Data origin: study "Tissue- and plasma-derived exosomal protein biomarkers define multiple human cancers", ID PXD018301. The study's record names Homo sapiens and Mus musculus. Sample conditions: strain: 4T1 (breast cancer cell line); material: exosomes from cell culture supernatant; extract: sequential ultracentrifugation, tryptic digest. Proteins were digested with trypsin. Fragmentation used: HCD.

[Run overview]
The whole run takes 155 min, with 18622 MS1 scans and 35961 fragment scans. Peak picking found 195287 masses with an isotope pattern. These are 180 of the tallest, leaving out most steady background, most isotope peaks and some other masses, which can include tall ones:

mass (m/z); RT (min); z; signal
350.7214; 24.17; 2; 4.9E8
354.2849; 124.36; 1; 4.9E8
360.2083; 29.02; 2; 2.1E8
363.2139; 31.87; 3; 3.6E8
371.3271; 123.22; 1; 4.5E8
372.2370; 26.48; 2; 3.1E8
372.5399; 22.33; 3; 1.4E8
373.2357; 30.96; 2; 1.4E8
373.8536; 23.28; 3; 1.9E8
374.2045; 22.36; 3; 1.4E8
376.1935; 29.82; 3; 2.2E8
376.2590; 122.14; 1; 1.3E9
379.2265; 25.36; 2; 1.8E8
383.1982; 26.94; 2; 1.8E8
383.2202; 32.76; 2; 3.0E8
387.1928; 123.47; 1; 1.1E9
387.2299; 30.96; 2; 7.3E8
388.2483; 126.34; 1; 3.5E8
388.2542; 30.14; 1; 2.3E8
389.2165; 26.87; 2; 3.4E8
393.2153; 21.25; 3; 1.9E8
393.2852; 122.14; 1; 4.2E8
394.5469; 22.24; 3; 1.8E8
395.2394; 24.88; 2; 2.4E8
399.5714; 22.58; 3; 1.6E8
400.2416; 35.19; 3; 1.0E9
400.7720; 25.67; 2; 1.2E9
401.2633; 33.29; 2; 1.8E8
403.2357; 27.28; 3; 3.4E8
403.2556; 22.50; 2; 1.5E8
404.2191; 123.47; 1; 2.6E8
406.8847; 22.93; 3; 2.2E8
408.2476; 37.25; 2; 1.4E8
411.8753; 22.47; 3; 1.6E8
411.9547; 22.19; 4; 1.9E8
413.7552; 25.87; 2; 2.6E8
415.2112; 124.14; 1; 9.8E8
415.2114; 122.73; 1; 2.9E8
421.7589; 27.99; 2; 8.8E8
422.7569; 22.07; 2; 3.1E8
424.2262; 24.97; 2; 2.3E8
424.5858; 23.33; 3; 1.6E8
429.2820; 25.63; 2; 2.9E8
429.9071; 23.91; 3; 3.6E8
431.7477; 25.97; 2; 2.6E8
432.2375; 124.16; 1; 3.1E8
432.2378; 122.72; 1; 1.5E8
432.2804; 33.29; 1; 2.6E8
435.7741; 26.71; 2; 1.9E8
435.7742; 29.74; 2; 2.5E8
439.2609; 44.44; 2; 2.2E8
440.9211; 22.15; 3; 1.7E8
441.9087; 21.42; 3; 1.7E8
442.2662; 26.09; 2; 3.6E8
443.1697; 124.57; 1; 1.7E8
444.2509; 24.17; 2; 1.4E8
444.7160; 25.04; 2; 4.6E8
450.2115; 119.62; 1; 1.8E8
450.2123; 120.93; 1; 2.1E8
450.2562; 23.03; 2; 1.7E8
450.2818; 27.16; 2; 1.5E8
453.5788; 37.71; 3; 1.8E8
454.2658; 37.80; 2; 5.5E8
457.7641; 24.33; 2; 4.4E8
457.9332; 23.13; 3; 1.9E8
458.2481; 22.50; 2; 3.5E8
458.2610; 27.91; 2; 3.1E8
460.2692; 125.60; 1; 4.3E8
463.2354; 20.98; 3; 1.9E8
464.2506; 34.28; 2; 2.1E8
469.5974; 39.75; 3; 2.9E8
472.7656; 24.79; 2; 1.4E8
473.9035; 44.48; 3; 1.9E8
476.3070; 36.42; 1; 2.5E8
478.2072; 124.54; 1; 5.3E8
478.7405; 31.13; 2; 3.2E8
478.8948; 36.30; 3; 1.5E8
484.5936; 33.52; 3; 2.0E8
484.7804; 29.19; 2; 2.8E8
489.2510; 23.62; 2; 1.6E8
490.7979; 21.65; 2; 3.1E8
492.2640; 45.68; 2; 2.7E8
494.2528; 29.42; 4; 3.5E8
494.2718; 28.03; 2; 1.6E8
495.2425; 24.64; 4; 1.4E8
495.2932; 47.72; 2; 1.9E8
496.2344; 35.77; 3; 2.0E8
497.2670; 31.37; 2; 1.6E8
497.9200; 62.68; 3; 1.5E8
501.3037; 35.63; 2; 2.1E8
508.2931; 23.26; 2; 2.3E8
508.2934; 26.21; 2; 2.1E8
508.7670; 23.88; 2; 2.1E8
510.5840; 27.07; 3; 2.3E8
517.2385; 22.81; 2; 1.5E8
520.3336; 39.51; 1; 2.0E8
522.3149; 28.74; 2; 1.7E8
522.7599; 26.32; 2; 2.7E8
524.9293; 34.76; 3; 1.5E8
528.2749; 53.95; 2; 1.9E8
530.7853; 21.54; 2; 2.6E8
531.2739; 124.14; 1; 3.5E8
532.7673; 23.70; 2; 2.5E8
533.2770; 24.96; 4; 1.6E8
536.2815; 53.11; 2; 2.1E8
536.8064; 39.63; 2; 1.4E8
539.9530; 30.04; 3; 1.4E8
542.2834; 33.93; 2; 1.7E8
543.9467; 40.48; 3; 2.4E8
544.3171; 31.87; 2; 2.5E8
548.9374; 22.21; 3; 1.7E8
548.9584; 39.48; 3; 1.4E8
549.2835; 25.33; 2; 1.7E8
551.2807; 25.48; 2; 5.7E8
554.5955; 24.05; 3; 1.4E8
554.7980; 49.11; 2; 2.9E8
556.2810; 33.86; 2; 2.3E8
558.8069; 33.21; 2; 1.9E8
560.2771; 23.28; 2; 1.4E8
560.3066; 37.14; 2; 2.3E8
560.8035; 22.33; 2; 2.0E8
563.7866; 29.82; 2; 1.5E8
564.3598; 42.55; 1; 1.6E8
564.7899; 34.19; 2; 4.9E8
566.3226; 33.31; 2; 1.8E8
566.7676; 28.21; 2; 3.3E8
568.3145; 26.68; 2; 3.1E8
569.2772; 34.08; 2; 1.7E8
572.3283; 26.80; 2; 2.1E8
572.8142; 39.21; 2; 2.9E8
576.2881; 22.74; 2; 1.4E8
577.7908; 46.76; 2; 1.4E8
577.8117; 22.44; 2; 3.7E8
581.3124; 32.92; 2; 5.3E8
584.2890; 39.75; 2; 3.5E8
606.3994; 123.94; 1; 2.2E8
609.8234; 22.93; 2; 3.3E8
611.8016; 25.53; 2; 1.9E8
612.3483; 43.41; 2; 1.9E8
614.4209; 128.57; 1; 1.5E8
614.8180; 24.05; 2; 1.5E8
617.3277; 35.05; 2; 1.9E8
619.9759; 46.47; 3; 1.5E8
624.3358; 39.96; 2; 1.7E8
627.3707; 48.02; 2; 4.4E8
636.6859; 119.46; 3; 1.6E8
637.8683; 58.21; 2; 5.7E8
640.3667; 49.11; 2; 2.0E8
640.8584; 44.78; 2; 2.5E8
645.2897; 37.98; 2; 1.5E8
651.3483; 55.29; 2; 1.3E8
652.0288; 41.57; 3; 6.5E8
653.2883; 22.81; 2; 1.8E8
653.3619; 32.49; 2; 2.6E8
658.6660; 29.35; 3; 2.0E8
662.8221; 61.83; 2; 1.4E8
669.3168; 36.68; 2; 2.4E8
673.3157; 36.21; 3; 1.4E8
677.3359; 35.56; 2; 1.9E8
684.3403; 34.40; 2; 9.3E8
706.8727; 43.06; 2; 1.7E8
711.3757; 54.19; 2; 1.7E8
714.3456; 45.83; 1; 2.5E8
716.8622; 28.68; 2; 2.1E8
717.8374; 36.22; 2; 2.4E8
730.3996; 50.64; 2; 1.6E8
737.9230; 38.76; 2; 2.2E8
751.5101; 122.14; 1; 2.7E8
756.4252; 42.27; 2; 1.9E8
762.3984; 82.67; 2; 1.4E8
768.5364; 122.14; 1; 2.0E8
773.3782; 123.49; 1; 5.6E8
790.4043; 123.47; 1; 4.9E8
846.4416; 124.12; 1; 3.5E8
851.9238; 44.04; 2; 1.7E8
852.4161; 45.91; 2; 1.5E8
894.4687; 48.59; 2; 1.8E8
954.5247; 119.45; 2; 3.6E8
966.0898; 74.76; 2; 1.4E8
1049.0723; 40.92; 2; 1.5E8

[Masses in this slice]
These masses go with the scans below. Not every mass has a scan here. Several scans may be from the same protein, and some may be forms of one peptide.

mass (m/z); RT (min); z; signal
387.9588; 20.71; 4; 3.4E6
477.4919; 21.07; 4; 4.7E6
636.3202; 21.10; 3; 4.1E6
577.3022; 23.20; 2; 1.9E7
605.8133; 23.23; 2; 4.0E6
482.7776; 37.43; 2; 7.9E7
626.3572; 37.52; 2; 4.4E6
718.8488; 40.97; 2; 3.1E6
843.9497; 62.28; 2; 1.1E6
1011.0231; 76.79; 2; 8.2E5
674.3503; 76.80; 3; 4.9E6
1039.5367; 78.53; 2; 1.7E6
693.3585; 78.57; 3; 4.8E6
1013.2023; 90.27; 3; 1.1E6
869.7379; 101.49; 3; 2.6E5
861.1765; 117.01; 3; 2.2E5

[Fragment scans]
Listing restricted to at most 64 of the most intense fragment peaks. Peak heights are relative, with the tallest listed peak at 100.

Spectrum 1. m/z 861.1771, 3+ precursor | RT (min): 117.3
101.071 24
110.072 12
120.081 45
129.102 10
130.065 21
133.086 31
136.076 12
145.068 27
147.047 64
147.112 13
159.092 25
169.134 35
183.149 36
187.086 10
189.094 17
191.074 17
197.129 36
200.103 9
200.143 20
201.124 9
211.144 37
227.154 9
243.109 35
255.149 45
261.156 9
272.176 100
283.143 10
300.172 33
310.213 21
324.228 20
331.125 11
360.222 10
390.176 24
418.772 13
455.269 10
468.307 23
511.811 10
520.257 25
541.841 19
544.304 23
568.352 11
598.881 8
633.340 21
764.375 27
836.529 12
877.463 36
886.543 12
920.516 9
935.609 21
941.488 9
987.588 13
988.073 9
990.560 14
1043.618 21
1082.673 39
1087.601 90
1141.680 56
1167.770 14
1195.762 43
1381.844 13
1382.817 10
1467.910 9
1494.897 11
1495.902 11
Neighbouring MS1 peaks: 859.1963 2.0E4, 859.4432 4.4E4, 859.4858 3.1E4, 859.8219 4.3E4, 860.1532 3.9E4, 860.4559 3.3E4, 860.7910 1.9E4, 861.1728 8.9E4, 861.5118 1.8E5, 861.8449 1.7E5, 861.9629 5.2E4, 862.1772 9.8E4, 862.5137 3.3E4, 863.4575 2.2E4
Shortlist:
- WLPVLVASRIVFIPLLMLC[+57.0215]NVK (firm)
From: Equilibrative nucleoside transporter 1 (Slc29a1, Q9JIM1)
Assigned peaks: {"a(2)": 272.176, "y(9)": 1087.601, "y(20) 2+": 1141.680, "F immonium": 120.081, "y(7)": 877.463, "b(2)": 300.172, "y(6)": 764.375, "W immonium": 159.092, "y(4)": 520.257, "y(9) 2+": 544.304, "y(5)": 633.340, "int LPV": 310.213, "y(18) 2+": 1043.618, "int IPL": 324.228, "y(8)": 990.560, "b(12)": 1381.844, "y(1)": 147.112, "b(13) isotope": 1495.902, "b(13)": 1494.897, "b(10) 2+": 568.352, "b(9) 2+": 511.811, "y(3)": 360.222, "y(1)-H2O": 129.102, "int PLLM": 455.269}

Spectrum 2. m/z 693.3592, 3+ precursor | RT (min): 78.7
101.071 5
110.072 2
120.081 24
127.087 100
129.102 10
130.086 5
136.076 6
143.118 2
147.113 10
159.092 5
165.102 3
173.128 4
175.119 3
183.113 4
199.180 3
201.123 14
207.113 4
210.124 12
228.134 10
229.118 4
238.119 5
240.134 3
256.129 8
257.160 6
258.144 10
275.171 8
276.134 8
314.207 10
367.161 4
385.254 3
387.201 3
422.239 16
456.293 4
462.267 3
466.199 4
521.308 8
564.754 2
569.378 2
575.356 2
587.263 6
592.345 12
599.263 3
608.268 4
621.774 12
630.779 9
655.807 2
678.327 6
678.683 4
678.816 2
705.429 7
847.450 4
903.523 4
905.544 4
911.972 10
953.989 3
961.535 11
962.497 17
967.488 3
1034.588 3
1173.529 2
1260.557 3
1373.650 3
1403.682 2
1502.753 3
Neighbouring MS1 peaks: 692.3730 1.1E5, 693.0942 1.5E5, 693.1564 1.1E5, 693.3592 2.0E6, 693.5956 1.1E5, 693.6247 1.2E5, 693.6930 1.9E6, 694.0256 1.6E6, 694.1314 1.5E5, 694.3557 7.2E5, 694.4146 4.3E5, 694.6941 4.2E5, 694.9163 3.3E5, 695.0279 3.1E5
Shortlist:
- [+57.0215]-PTETERC[+57.0215]IESLIAVFQK (fair)
From: Protein S100-A11 (S100a11, P50543), if the peptide is right
Assigned peaks: {"a(1)": 127.087, "F immonium": 120.081, "y(16) 2+": 962.497, "y(3)": 422.239, "int SL": 201.123, "y(5)": 592.345, "b(10)-H2O 2+": 621.774, "a(2)": 228.134, "y(2)-NH3": 258.144, "y(1)": 147.113, "int SLI": 314.207, "y(1)-H2O": 129.102, "y(15) 2+": 911.972, "b(10) 2+": 630.779, "b(2)": 256.129, "y(2)": 275.171, "y(4)": 521.308, "int FQ": 276.134, "y(6)": 705.429, "b(9) 2+": 587.263, "y(2)-H2O": 257.160, "y(1)-NH3": 130.086, "b(2)-H2O": 238.119, "Q immonium": 101.071, "y(14) 2+": 847.450, "int SL-CO": 173.128, "b(7) 2+": 466.199, "y(8)": 905.544, "b(3)-H2O": 367.161, "int SL-H2O": 183.113, "int TER": 387.201, "y(9)": 1034.588, "y(16)-NH3 2+": 953.989, "b(10)": 1260.557, "b(9)": 1173.529}

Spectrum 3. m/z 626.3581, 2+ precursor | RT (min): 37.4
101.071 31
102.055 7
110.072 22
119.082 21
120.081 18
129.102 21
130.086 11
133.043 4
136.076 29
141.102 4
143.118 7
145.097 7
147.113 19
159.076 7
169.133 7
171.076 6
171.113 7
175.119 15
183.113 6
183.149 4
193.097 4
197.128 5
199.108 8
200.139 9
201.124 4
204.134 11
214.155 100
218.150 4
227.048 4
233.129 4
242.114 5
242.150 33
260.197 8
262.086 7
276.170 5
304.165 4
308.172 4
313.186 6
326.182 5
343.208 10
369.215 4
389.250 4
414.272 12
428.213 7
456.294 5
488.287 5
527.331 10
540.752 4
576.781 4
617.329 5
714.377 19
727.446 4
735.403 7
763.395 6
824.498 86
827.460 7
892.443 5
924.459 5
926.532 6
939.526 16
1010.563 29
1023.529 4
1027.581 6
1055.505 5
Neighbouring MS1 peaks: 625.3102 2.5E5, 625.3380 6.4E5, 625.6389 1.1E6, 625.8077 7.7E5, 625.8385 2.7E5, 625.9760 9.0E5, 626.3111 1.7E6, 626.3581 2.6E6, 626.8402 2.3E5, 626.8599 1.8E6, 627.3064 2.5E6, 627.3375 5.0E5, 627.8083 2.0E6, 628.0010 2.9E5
Shortlist:
- [+57.0215]-ALADPTVALPAR (fair)
From: Equilibrative nucleoside transporter 1 (Slc29a1, Q9JIM1), if the peptide is right
Assigned peaks: {"a(2)": 214.155, "y(8)": 824.498, "b(2)": 242.150, "a(1)": 101.071, "y(10)": 1010.563, "y(9)": 939.526, "y(1)": 175.119, "y(5)": 527.331, "y(3)": 343.208, "int PT": 199.108, "int VA": 171.113, "b(4)": 428.213, "int VA-CO": 143.118, "int TV-H2O": 183.113, "b(3)": 313.186, "y(3)-NH3": 326.182, "y(4)": 456.294, "y(7)": 727.446, "int TV": 201.124, "int PTVA": 369.215}

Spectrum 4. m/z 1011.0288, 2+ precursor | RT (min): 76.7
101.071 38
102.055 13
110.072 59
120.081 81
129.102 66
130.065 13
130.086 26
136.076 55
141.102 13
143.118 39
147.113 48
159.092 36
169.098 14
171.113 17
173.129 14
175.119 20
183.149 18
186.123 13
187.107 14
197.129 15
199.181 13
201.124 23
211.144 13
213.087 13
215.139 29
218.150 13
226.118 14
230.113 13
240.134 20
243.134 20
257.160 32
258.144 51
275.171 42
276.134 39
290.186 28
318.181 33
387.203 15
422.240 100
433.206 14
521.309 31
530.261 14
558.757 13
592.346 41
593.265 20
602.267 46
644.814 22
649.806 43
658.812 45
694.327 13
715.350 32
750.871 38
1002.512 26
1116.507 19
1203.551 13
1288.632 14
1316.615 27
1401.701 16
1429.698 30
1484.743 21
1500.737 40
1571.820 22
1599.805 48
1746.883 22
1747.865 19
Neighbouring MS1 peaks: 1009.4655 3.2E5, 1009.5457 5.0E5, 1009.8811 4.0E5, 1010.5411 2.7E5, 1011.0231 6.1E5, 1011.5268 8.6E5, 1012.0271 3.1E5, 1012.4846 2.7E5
Shortlist:
- PTETERC[+57.0215]IESLIAVFQK (good)
From: Protein S100-A11 (S100a11, P50543)
Assigned peaks: {"y(3)": 422.240, "F immonium": 120.081, "y(1)-H2O": 129.102, "y(2)-NH3": 258.144, "b(14)": 1599.805, "y(1)": 147.113, "b(10) 2+": 602.267, "b(11) 2+": 658.812, "b(11)-H2O 2+": 649.806, "y(2)": 275.171, "y(5)": 592.346, "b(13)": 1500.737, "int FQ": 276.134, "b(13) 2+": 750.871, "Q immonium": 101.071, "int AVF": 318.181, "b(12) 2+": 715.350, "y(2)-H2O": 257.160, "y(4)": 521.309, "b(12)": 1429.698, "int IE-CO": 215.139, "b(11)": 1316.615, "parent-NH3 2+": 1002.512, "y(1)-NH3": 130.086, "int SL": 201.124, "b(15)": 1746.883, "a(14)": 1571.820, "int IE": 243.134, "b(10)-H2O 2+": 593.265, "b(9)": 1116.507, "a(2)": 171.113, "a(12)": 1401.701, "int SL-CO": 173.129, "E immonium": 102.055, "b(9) 2+": 558.757}

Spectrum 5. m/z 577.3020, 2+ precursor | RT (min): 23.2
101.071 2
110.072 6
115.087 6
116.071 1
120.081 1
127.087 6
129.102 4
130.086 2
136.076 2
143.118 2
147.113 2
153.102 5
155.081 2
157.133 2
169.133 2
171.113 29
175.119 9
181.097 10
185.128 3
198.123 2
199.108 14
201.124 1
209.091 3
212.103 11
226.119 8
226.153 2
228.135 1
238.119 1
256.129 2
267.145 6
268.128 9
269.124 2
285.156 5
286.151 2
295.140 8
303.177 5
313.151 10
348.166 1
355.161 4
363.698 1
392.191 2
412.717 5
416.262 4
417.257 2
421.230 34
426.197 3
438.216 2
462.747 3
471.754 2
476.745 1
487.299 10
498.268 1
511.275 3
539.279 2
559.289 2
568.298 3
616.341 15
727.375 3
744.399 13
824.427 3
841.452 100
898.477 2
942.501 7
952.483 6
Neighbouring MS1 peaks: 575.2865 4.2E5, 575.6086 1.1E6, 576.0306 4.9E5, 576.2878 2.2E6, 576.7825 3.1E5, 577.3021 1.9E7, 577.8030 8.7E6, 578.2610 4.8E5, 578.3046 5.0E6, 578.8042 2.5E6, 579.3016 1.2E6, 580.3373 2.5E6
Shortlist:
- GGPTPQEAIQR (firm)
From: Charged multivesicular body protein 4b (Chmp4b, Q9D8B3)
Assigned peaks: {"y(7)": 841.452, "y(7) 2+": 421.230, "int PT-CO": 171.113, "y(5)": 616.341, "int PT": 199.108, "y(6)": 744.399, "b(3)": 212.103, "y(4)": 487.299, "b(4)": 313.151, "int PT-H2O": 181.097, "y(1)": 175.119, "b(4)-H2O": 295.140, "int PQ": 226.119, "y(8)": 942.501, "int GP-CO": 127.087, "y(7)-NH3 2+": 412.717, "a(4)": 285.156, "y(2)": 303.177, "y(3)": 416.262, "int PQE": 355.161, "int PQEA": 426.197, "parent-H2O 2+": 568.298, "y(6)-NH3": 727.375, "y(7)-NH3": 824.427, "y(8)-H2O 2+": 462.747, "y(9)-H2O 2+": 511.275, "int AI": 185.128, "int GPT": 256.129, "int GP": 155.081, "y(2)-NH3": 286.151, "int AI-CO": 157.133, "int PQ-CO": 198.123, "Q immonium": 101.071, "y(8) 2+": 471.754, "b(5)-H2O": 392.191, "int PQEAI": 539.279, "int GPT-H2O": 238.119, "y(6)-H2O 2+": 363.698}

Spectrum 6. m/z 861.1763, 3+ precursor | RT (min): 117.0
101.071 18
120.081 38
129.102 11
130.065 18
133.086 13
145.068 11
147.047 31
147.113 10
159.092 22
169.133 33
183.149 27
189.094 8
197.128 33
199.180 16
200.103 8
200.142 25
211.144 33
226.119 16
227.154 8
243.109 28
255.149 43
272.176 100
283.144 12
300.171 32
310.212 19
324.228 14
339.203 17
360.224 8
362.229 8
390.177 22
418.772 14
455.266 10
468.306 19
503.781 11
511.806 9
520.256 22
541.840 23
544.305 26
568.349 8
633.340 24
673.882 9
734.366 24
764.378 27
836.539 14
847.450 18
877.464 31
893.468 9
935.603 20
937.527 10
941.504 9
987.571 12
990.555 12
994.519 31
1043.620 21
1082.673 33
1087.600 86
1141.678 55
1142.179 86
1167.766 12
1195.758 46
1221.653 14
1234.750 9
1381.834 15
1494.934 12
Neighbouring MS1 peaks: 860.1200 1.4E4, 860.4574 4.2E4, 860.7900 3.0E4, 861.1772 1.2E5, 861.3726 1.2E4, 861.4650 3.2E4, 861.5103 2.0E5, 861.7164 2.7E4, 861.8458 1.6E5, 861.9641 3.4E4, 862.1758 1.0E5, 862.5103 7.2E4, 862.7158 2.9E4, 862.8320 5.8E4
Same precursor as scan 1 and at about the same time. Shared peaks include that scan's y(5), y(6), y(7), y(8), y(9), y(9) 2+, y(18) 2+ and y(20) 2+.
Shortlist:
- WLPVLVASRIVFIPLLMLC[+57.0215]NVK (firm)
From: Equilibrative nucleoside transporter 1 (Slc29a1, Q9JIM1)
Assigned peaks: {"a(2)": 272.176, "y(20) 2+ isotope": 1142.179, "y(9)": 1087.600, "y(20) 2+": 1141.678, "F immonium": 120.081, "b(2)": 300.171, "y(7)": 877.464, "y(6)": 764.378, "y(9) 2+": 544.305, "y(5)": 633.340, "y(4)": 520.256, "W immonium": 159.092, "y(18) 2+": 1043.620, "int LPV": 310.212, "b(12)": 1381.834, "int IPL": 324.228, "y(8)": 990.555, "b(13)": 1494.934, "y(1)-H2O": 129.102, "int PLLM": 455.266, "y(1)": 147.113, "b(9) 2+": 511.806, "b(10) 2+": 568.349, "y(3)": 360.224}

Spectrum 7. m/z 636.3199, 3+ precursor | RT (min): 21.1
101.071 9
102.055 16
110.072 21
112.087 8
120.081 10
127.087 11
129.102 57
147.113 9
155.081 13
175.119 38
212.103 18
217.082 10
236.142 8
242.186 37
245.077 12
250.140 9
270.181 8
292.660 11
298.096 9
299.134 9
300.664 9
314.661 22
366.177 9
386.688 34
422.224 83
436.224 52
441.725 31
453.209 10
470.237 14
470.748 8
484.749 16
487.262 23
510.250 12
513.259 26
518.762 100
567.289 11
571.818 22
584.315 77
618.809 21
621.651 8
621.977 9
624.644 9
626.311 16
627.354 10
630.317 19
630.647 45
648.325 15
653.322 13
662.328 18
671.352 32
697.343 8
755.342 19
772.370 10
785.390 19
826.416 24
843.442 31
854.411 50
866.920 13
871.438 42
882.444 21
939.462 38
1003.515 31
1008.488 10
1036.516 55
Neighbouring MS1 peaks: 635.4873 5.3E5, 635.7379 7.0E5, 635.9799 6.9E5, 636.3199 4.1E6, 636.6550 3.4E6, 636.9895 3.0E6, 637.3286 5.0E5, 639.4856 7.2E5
Shortlist:
- GRREESGVPGPNSPPTNR (firm)
From: Equilibrative nucleoside transporter 1 (Slc29a1, Q9JIM1)
Assigned peaks: {"y(10) 2+": 518.762, "y(5)": 584.315, "y(10)": 1036.516, "b(8) 2+": 436.224, "b(8)-NH3": 854.411, "parent-NH3 3+": 630.647, "b(8)": 871.438, "y(1)": 175.119, "y(9)": 939.462, "b(7) 2+": 386.688, "y(6)": 671.352, "a(8)": 843.442, "y(8) 2+": 441.725, "b(10) 2+": 513.259, "y(4)": 487.262, "b(5) 2+": 314.661, "y(8)": 882.444, "b(12) 2+": 618.809, "parent-H2O 3+": 630.317, "y(7)": 785.390, "b(7)-NH3": 755.342, "b(13) 2+": 662.328, "int PN": 212.103, "b(9) 2+": 484.749, "E immonium": 102.055, "y(9) 2+": 470.237, "b(17) 2+": 866.920, "b(13)-H2O 2+": 653.322, "int PG": 155.081, "y(10)-NH3 2+": 510.250, "y(5)-NH3": 567.289, "y(5) 2+": 292.660, "int PG-CO": 127.087, "b(7)": 772.370, "int ES": 217.082, "b(10)-NH3": 1008.488, "int PGPNS": 453.209, "b(4) 2+": 250.140, "int PGPN": 366.177, "int PNS": 299.134, "b(6)-H2O": 697.343, "R-NH3 immonium": 112.087}

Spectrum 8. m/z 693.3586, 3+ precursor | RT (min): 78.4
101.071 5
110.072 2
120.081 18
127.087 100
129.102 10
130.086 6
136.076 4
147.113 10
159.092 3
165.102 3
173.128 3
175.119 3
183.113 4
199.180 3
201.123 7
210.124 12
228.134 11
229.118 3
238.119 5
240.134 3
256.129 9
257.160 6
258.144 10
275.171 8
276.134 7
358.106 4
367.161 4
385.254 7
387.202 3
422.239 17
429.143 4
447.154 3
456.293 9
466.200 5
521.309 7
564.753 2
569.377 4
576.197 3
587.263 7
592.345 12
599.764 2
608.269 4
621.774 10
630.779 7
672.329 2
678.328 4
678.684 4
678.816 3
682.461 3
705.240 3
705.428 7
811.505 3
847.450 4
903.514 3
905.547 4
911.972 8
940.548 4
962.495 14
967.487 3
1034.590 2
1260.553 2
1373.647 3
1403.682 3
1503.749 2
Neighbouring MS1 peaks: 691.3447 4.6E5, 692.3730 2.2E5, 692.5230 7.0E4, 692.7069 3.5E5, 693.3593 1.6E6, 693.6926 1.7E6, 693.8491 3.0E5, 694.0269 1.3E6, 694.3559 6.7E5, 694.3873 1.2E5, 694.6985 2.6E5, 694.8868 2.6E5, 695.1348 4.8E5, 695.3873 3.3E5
Against scan 4, this peptide measures about 57.01 Da heavier. Shared peaks include scan 4's y(1), y(2), y(3), y(4) and y(5). Shifted by that mass, divided by the ion's charge: scan 4's b(9) 2+ to 587.263, b(10) 2+ to 630.779, b(11) to 1373.647.
Shortlist:
- [+57.0215]-PTETERC[+57.0215]IESLIAVFQK (good)
From: Protein S100-A11 (S100a11, P50543)
Assigned peaks: {"a(1)": 127.087, "F immonium": 120.081, "y(3)": 422.239, "y(16) 2+": 962.495, "y(5)": 592.345, "a(2)": 228.134, "y(1)-H2O": 129.102, "b(10)-H2O 2+": 621.774, "y(1)": 147.113, "y(2)-NH3": 258.144, "b(2)": 256.129, "y(15) 2+": 911.972, "y(2)": 275.171, "y(6)": 705.428, "int SL": 201.123, "b(10) 2+": 630.779, "y(4)": 521.309, "int FQ": 276.134, "b(9) 2+": 587.263, "y(2)-H2O": 257.160, "y(1)-NH3": 130.086, "b(2)-H2O": 238.119, "b(7) 2+": 466.200, "Q immonium": 101.071, "y(14) 2+": 847.450, "b(3)-H2O": 367.161, "int SL-H2O": 183.113, "y(8)": 905.547, "int SL-CO": 173.128, "b(11)": 1373.647, "y(9)": 1034.590, "b(10)": 1260.553}

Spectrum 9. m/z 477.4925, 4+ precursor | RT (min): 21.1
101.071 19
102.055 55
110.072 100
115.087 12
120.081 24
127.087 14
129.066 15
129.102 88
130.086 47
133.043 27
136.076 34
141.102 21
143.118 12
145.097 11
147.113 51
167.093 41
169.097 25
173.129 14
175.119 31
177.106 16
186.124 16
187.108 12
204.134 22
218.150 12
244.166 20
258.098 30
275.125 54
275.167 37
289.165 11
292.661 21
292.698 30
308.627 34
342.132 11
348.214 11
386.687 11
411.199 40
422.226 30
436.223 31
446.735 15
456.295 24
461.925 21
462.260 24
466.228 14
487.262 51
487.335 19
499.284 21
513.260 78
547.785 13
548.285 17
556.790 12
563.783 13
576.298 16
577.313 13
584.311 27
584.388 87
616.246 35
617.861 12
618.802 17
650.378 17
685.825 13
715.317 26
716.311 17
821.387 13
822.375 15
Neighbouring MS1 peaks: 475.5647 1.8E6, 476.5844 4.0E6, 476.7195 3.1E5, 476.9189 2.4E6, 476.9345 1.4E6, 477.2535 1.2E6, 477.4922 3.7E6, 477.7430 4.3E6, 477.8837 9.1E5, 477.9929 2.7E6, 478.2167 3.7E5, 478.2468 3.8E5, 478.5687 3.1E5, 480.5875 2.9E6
Same neutral mass as scan 7, at another charge and at about the same time. Recurring here: that scan's b(7) 2+, b(8) 2+, b(10) 2+, b(12) 2+, y(1), y(4), y(5) and y(5) 2+.
Shortlist:
- GRREESGVPGPNSPPTNR (firm)
From: Equilibrative nucleoside transporter 1 (Slc29a1, Q9JIM1)
Assigned peaks: {"b(10) 2+": 513.260, "E immonium": 102.055, "y(4)": 487.262, "b(4) 3+": 167.093, "y(1)": 175.119, "b(8) 2+": 436.223, "y(5)": 584.311, "y(5) 2+": 292.661, "b(12) 2+": 618.802, "b(3)-NH3 2+": 177.106, "y(2)": 289.165, "b(7) 2+": 386.687}
Probable second peptide in the scan: HHPEDVEPALRK [z=3] - y(1) 147.113, b(2) 275.125, y(4) 487.335, y(5) 584.388, b(5) 616.246, b(6) 715.317

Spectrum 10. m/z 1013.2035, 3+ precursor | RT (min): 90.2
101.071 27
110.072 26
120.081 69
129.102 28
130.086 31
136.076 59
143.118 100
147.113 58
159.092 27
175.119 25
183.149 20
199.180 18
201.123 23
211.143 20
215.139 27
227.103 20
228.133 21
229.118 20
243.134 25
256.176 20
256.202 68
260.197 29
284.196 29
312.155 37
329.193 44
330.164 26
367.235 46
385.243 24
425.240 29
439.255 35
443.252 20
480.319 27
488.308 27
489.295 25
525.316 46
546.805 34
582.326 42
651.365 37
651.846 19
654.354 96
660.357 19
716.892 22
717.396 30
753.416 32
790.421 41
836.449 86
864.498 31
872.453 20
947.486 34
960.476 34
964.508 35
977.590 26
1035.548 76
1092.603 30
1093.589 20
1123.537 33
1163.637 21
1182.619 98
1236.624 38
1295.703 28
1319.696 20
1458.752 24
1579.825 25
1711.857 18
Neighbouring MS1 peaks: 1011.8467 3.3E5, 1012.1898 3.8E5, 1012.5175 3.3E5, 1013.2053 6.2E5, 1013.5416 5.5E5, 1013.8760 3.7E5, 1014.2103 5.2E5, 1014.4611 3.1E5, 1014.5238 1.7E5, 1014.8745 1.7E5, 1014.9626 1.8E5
Shortlist:
- RVPEATPLLDASSLEYLFAQGQYDLIK (firm)
From: Tyrosine-protein kinase JAK1 (Jak1, P52332)
Assigned peaks: {"y(10)": 1182.619, "b(6)": 654.354, "y(7)": 836.449, "y(9)": 1035.548, "b(2)-NH3 2+": 120.081, "Y immonium": 136.076, "y(1)": 147.113, "b(11) 2+": 582.326, "b(15) 2+": 790.421, "int SLE-H2O": 312.155, "y(5)": 651.365, "y(8)": 964.508, "int PLLD": 439.255, "y(8)-NH3": 947.486, "b(10) 2+": 546.805, "y(1)-NH3": 130.086, "b(8)": 864.498, "b(10)": 1092.603, "b(14)-NH3 2+": 717.396, "y(2)": 260.197, "y(11)": 1295.703, "y(1)-H2O": 129.102, "y(4)": 488.308, "int LE-CO": 215.139, "Q immonium": 101.071, "b(9)": 977.590, "int SLE": 330.164, "b(15)": 1579.825, "int LE": 243.134, "b(9) 2+": 489.295, "y(12)": 1458.752, "int SL": 201.123, "b(14)-H2O 2+": 716.892, "b(11)": 1163.637, "b(13)-H2O": 1319.696, "int LD": 229.118, "int PL": 211.143, "int PE": 227.103, "b(2)": 256.176, "int PL-CO": 183.149, "b(13)-H2O 2+": 660.357}

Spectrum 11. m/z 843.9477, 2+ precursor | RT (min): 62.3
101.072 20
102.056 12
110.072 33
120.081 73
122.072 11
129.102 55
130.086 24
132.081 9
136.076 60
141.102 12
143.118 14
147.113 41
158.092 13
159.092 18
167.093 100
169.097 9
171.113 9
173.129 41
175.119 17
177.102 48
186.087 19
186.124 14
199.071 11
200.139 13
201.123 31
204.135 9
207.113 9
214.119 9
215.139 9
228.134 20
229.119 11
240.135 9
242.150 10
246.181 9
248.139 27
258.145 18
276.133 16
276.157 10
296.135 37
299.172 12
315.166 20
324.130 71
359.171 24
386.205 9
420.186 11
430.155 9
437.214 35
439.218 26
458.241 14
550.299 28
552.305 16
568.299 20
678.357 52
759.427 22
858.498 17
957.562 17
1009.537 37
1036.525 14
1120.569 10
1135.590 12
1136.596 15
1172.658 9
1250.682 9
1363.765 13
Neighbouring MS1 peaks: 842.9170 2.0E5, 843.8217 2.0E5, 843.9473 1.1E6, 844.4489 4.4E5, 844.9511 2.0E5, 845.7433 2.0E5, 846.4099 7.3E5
Shortlist:
- HE[+57.0215]LLQPFNVLYEK (speculative)
- H[+57.0215]ELLQPFNVLYEK (speculative)
- [+57.0215]-HELLQPFNVLYEK (speculative)
From: Proliferation-associated protein 2G4 (Pa2g4, P50580), if the peptide is right
Assigned peaks under the best match: {"F immonium": 120.081, "b(2)": 324.130, "Y immonium": 136.076, "y(1)-H2O": 129.102, "b(5)": 678.357, "y(1)": 147.113, "y(8)": 1009.537, "a(2)": 296.135, "b(3)": 437.214, "H immonium": 110.072, "b(4)": 550.299, "y(3)": 439.218, "y(1)-NH3": 130.086, "int PFN": 359.171, "Q immonium": 101.072, "b(9) 2+": 568.299, "y(2)-H2O": 258.145, "y(4)": 552.305, "b(9) isotope": 1136.596, "int PFNV": 458.241, "int NV-CO": 186.124, "b(8)": 1036.525, "y(11)": 1363.765, "b(9)": 1135.590, "E immonium": 102.056, "int LQ": 242.150, "y(9)-NH3": 1120.569, "y(2)": 276.157, "int NV": 214.119, "y(10)": 1250.682}

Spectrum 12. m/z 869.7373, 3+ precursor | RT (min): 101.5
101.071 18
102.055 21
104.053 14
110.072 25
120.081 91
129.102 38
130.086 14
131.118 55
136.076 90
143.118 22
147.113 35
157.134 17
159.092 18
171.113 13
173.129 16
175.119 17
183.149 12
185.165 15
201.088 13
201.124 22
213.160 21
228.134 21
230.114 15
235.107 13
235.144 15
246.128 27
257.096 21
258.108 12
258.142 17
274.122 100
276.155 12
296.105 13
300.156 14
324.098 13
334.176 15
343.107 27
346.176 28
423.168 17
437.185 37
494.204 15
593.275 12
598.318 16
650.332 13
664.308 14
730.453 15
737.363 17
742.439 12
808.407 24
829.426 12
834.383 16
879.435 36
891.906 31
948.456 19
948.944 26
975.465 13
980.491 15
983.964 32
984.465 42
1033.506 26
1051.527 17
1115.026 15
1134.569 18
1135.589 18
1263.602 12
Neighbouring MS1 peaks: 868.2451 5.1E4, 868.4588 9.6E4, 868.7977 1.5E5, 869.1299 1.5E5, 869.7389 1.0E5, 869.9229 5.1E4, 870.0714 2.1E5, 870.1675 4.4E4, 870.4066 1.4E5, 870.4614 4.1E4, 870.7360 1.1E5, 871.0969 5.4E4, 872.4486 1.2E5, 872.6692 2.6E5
Shortlist: unidentified

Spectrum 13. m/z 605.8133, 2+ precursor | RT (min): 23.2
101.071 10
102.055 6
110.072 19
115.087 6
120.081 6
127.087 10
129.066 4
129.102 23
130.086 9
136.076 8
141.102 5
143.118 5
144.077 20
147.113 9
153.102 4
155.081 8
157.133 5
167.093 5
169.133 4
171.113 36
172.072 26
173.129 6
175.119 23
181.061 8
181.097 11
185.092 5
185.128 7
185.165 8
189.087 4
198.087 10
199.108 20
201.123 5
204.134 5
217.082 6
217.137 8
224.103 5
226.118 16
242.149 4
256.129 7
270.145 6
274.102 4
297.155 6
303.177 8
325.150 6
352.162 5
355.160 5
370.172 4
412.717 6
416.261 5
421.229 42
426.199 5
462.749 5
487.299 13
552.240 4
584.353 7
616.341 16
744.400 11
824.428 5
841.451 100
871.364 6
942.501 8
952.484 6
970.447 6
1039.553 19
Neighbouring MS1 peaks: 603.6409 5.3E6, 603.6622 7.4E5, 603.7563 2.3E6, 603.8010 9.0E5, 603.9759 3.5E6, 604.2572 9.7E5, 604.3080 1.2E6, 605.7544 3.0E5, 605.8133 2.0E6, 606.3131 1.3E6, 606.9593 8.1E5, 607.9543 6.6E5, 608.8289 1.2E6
Relative to scan 5, this peptide measures about 57.02 Da heavier. The peaks in common include that scan's y(2), y(3), y(4), y(5), y(6), y(7), y(7) 2+ and y(8). Moved by the same mass: scan 5's b(4) to 370.172.
Shortlist:
- [+57.0215]-GGPTPQEAIQR (fair)
From: Charged multivesicular body protein 4b (Chmp4b, Q9D8B3), if the peptide is right
Assigned peaks: {"y(7)": 841.451, "y(7) 2+": 421.229, "int PT-CO": 171.113, "b(2)": 172.072, "y(1)": 175.119, "a(2)": 144.077, "int PT": 199.108, "y(9)": 1039.553, "y(5)": 616.341, "int PQ": 226.118, "y(4)": 487.299, "y(6)": 744.400, "int PT-H2O": 181.097, "int GP-CO": 127.087, "Q immonium": 101.071, "y(8)": 942.501, "int GP": 155.081, "y(2)": 303.177, "int AI": 185.128, "int GPT": 256.129, "E immonium": 102.055, "y(7)-NH3 2+": 412.717, "y(7)-NH3": 824.428, "b(4)-H2O": 352.162, "y(3)": 416.261, "int PQEA": 426.199, "int PQE": 355.160, "y(8)-H2O 2+": 462.749, "int AI-CO": 157.133, "b(4)": 370.172, "int IQ": 242.149}

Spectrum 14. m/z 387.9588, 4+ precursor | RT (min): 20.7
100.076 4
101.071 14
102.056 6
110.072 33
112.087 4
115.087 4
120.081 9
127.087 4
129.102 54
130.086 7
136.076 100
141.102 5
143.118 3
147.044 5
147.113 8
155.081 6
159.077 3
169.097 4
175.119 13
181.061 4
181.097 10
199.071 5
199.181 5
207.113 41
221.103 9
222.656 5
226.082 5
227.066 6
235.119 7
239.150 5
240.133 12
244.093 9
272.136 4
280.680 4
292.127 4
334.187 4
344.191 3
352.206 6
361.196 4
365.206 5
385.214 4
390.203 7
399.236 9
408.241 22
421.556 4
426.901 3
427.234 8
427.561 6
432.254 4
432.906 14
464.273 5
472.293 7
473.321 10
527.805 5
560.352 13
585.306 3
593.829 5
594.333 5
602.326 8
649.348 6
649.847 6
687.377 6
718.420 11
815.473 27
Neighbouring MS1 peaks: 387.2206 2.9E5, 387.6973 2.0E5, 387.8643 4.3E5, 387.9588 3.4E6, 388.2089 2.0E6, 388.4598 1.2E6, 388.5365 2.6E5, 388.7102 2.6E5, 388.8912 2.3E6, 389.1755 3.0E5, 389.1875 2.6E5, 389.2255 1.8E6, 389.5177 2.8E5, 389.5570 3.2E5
Shortlist:
- AYQDQKPGTSGLRK (firm)
From: Phosphoglucomutase-1 (PGM1, P36871, Homo sapiens)
Assigned peaks: {"Y immonium": 136.076, "y(1)-H2O": 129.102, "a(2)": 207.113, "y(8)": 815.473, "y(8) 2+": 408.241, "Q immonium": 101.071, "y(5)": 560.352, "y(7)": 718.420, "y(4)": 473.321, "y(8)-H2O 2+": 399.236, "int QD": 244.093, "y(1)": 147.113, "y(9) 2+": 472.293, "y(1)-NH3": 130.086, "y(12)-NH3 2+ isotope": 649.847, "y(12)-NH3 2+": 649.348, "int PG": 155.081, "y(10)-NH3 2+": 527.805, "y(11) 2+ isotope": 594.333, "y(11) 2+": 593.829, "int YQ": 292.127, "int PG-CO": 127.087, "y(5) 2+": 280.680, "R-NH3 immonium": 112.087, "int GT": 159.077}

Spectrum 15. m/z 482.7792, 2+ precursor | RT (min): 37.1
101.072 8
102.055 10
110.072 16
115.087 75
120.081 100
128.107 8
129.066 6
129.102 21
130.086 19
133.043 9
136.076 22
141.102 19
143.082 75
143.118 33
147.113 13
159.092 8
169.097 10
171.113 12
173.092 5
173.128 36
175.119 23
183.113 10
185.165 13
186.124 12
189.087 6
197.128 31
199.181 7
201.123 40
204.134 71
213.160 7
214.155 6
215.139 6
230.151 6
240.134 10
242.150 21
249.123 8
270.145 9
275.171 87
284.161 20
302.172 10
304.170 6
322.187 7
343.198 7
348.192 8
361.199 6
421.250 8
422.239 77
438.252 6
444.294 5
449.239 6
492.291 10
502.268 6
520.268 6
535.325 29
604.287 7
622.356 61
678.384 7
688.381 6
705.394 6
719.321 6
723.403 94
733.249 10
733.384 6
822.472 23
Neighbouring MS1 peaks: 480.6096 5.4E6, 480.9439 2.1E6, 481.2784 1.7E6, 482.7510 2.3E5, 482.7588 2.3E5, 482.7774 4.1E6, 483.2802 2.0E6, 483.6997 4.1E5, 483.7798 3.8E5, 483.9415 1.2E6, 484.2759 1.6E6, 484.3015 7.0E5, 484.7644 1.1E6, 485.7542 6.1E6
Shortlist: no confident match

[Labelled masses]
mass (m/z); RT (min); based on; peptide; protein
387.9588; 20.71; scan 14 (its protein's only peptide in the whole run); AYQDQKPGTSGLRK; PGM1 (rests on one peptide)
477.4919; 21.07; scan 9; GRREESGVPGPNSPPTNR; Slc29a1
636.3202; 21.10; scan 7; GRREESGVPGPNSPPTNR; Slc29a1
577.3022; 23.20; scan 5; GGPTPQEAIQR; Chmp4b
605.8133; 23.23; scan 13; [+57.0215]-GGPTPQEAIQR (uncertain); Chmp4b, if the peptide is right
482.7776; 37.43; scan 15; unknown; -
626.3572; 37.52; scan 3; [+57.0215]-ALADPTVALPAR (uncertain); Slc29a1, if the peptide is right
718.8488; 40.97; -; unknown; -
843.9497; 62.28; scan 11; HE[+57.0215]LLQPFNVLYEK (only a guess); Pa2g4, if the peptide is right
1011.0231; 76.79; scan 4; PTETERC[+57.0215]IESLIAVFQK; S100a11
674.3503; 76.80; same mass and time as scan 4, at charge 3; PTETERC[+57.0215]IESLIAVFQK; S100a11
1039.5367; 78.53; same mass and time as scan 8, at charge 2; [+57.0215]-PTETERC[+57.0215]IESLIAVFQK; S100a11
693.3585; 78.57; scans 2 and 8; [+57.0215]-PTETERC[+57.0215]IESLIAVFQK; S100a11
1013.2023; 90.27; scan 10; RVPEATPLLDASSLEYLFAQGQYDLIK; Jak1
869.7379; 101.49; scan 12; unknown; -
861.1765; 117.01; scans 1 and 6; WLPVLVASRIVFIPLLMLC[+57.0215]NVK; Slc29a1

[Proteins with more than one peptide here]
- Scans 1, 6, 7 and 9: 2 peptides of Equilibrative nucleoside transporter 1 (Slc29a1, Q9JIM1). These scans cover residues 261-278 and 360-381 of its 460 residues. Scan 3 may belong here too.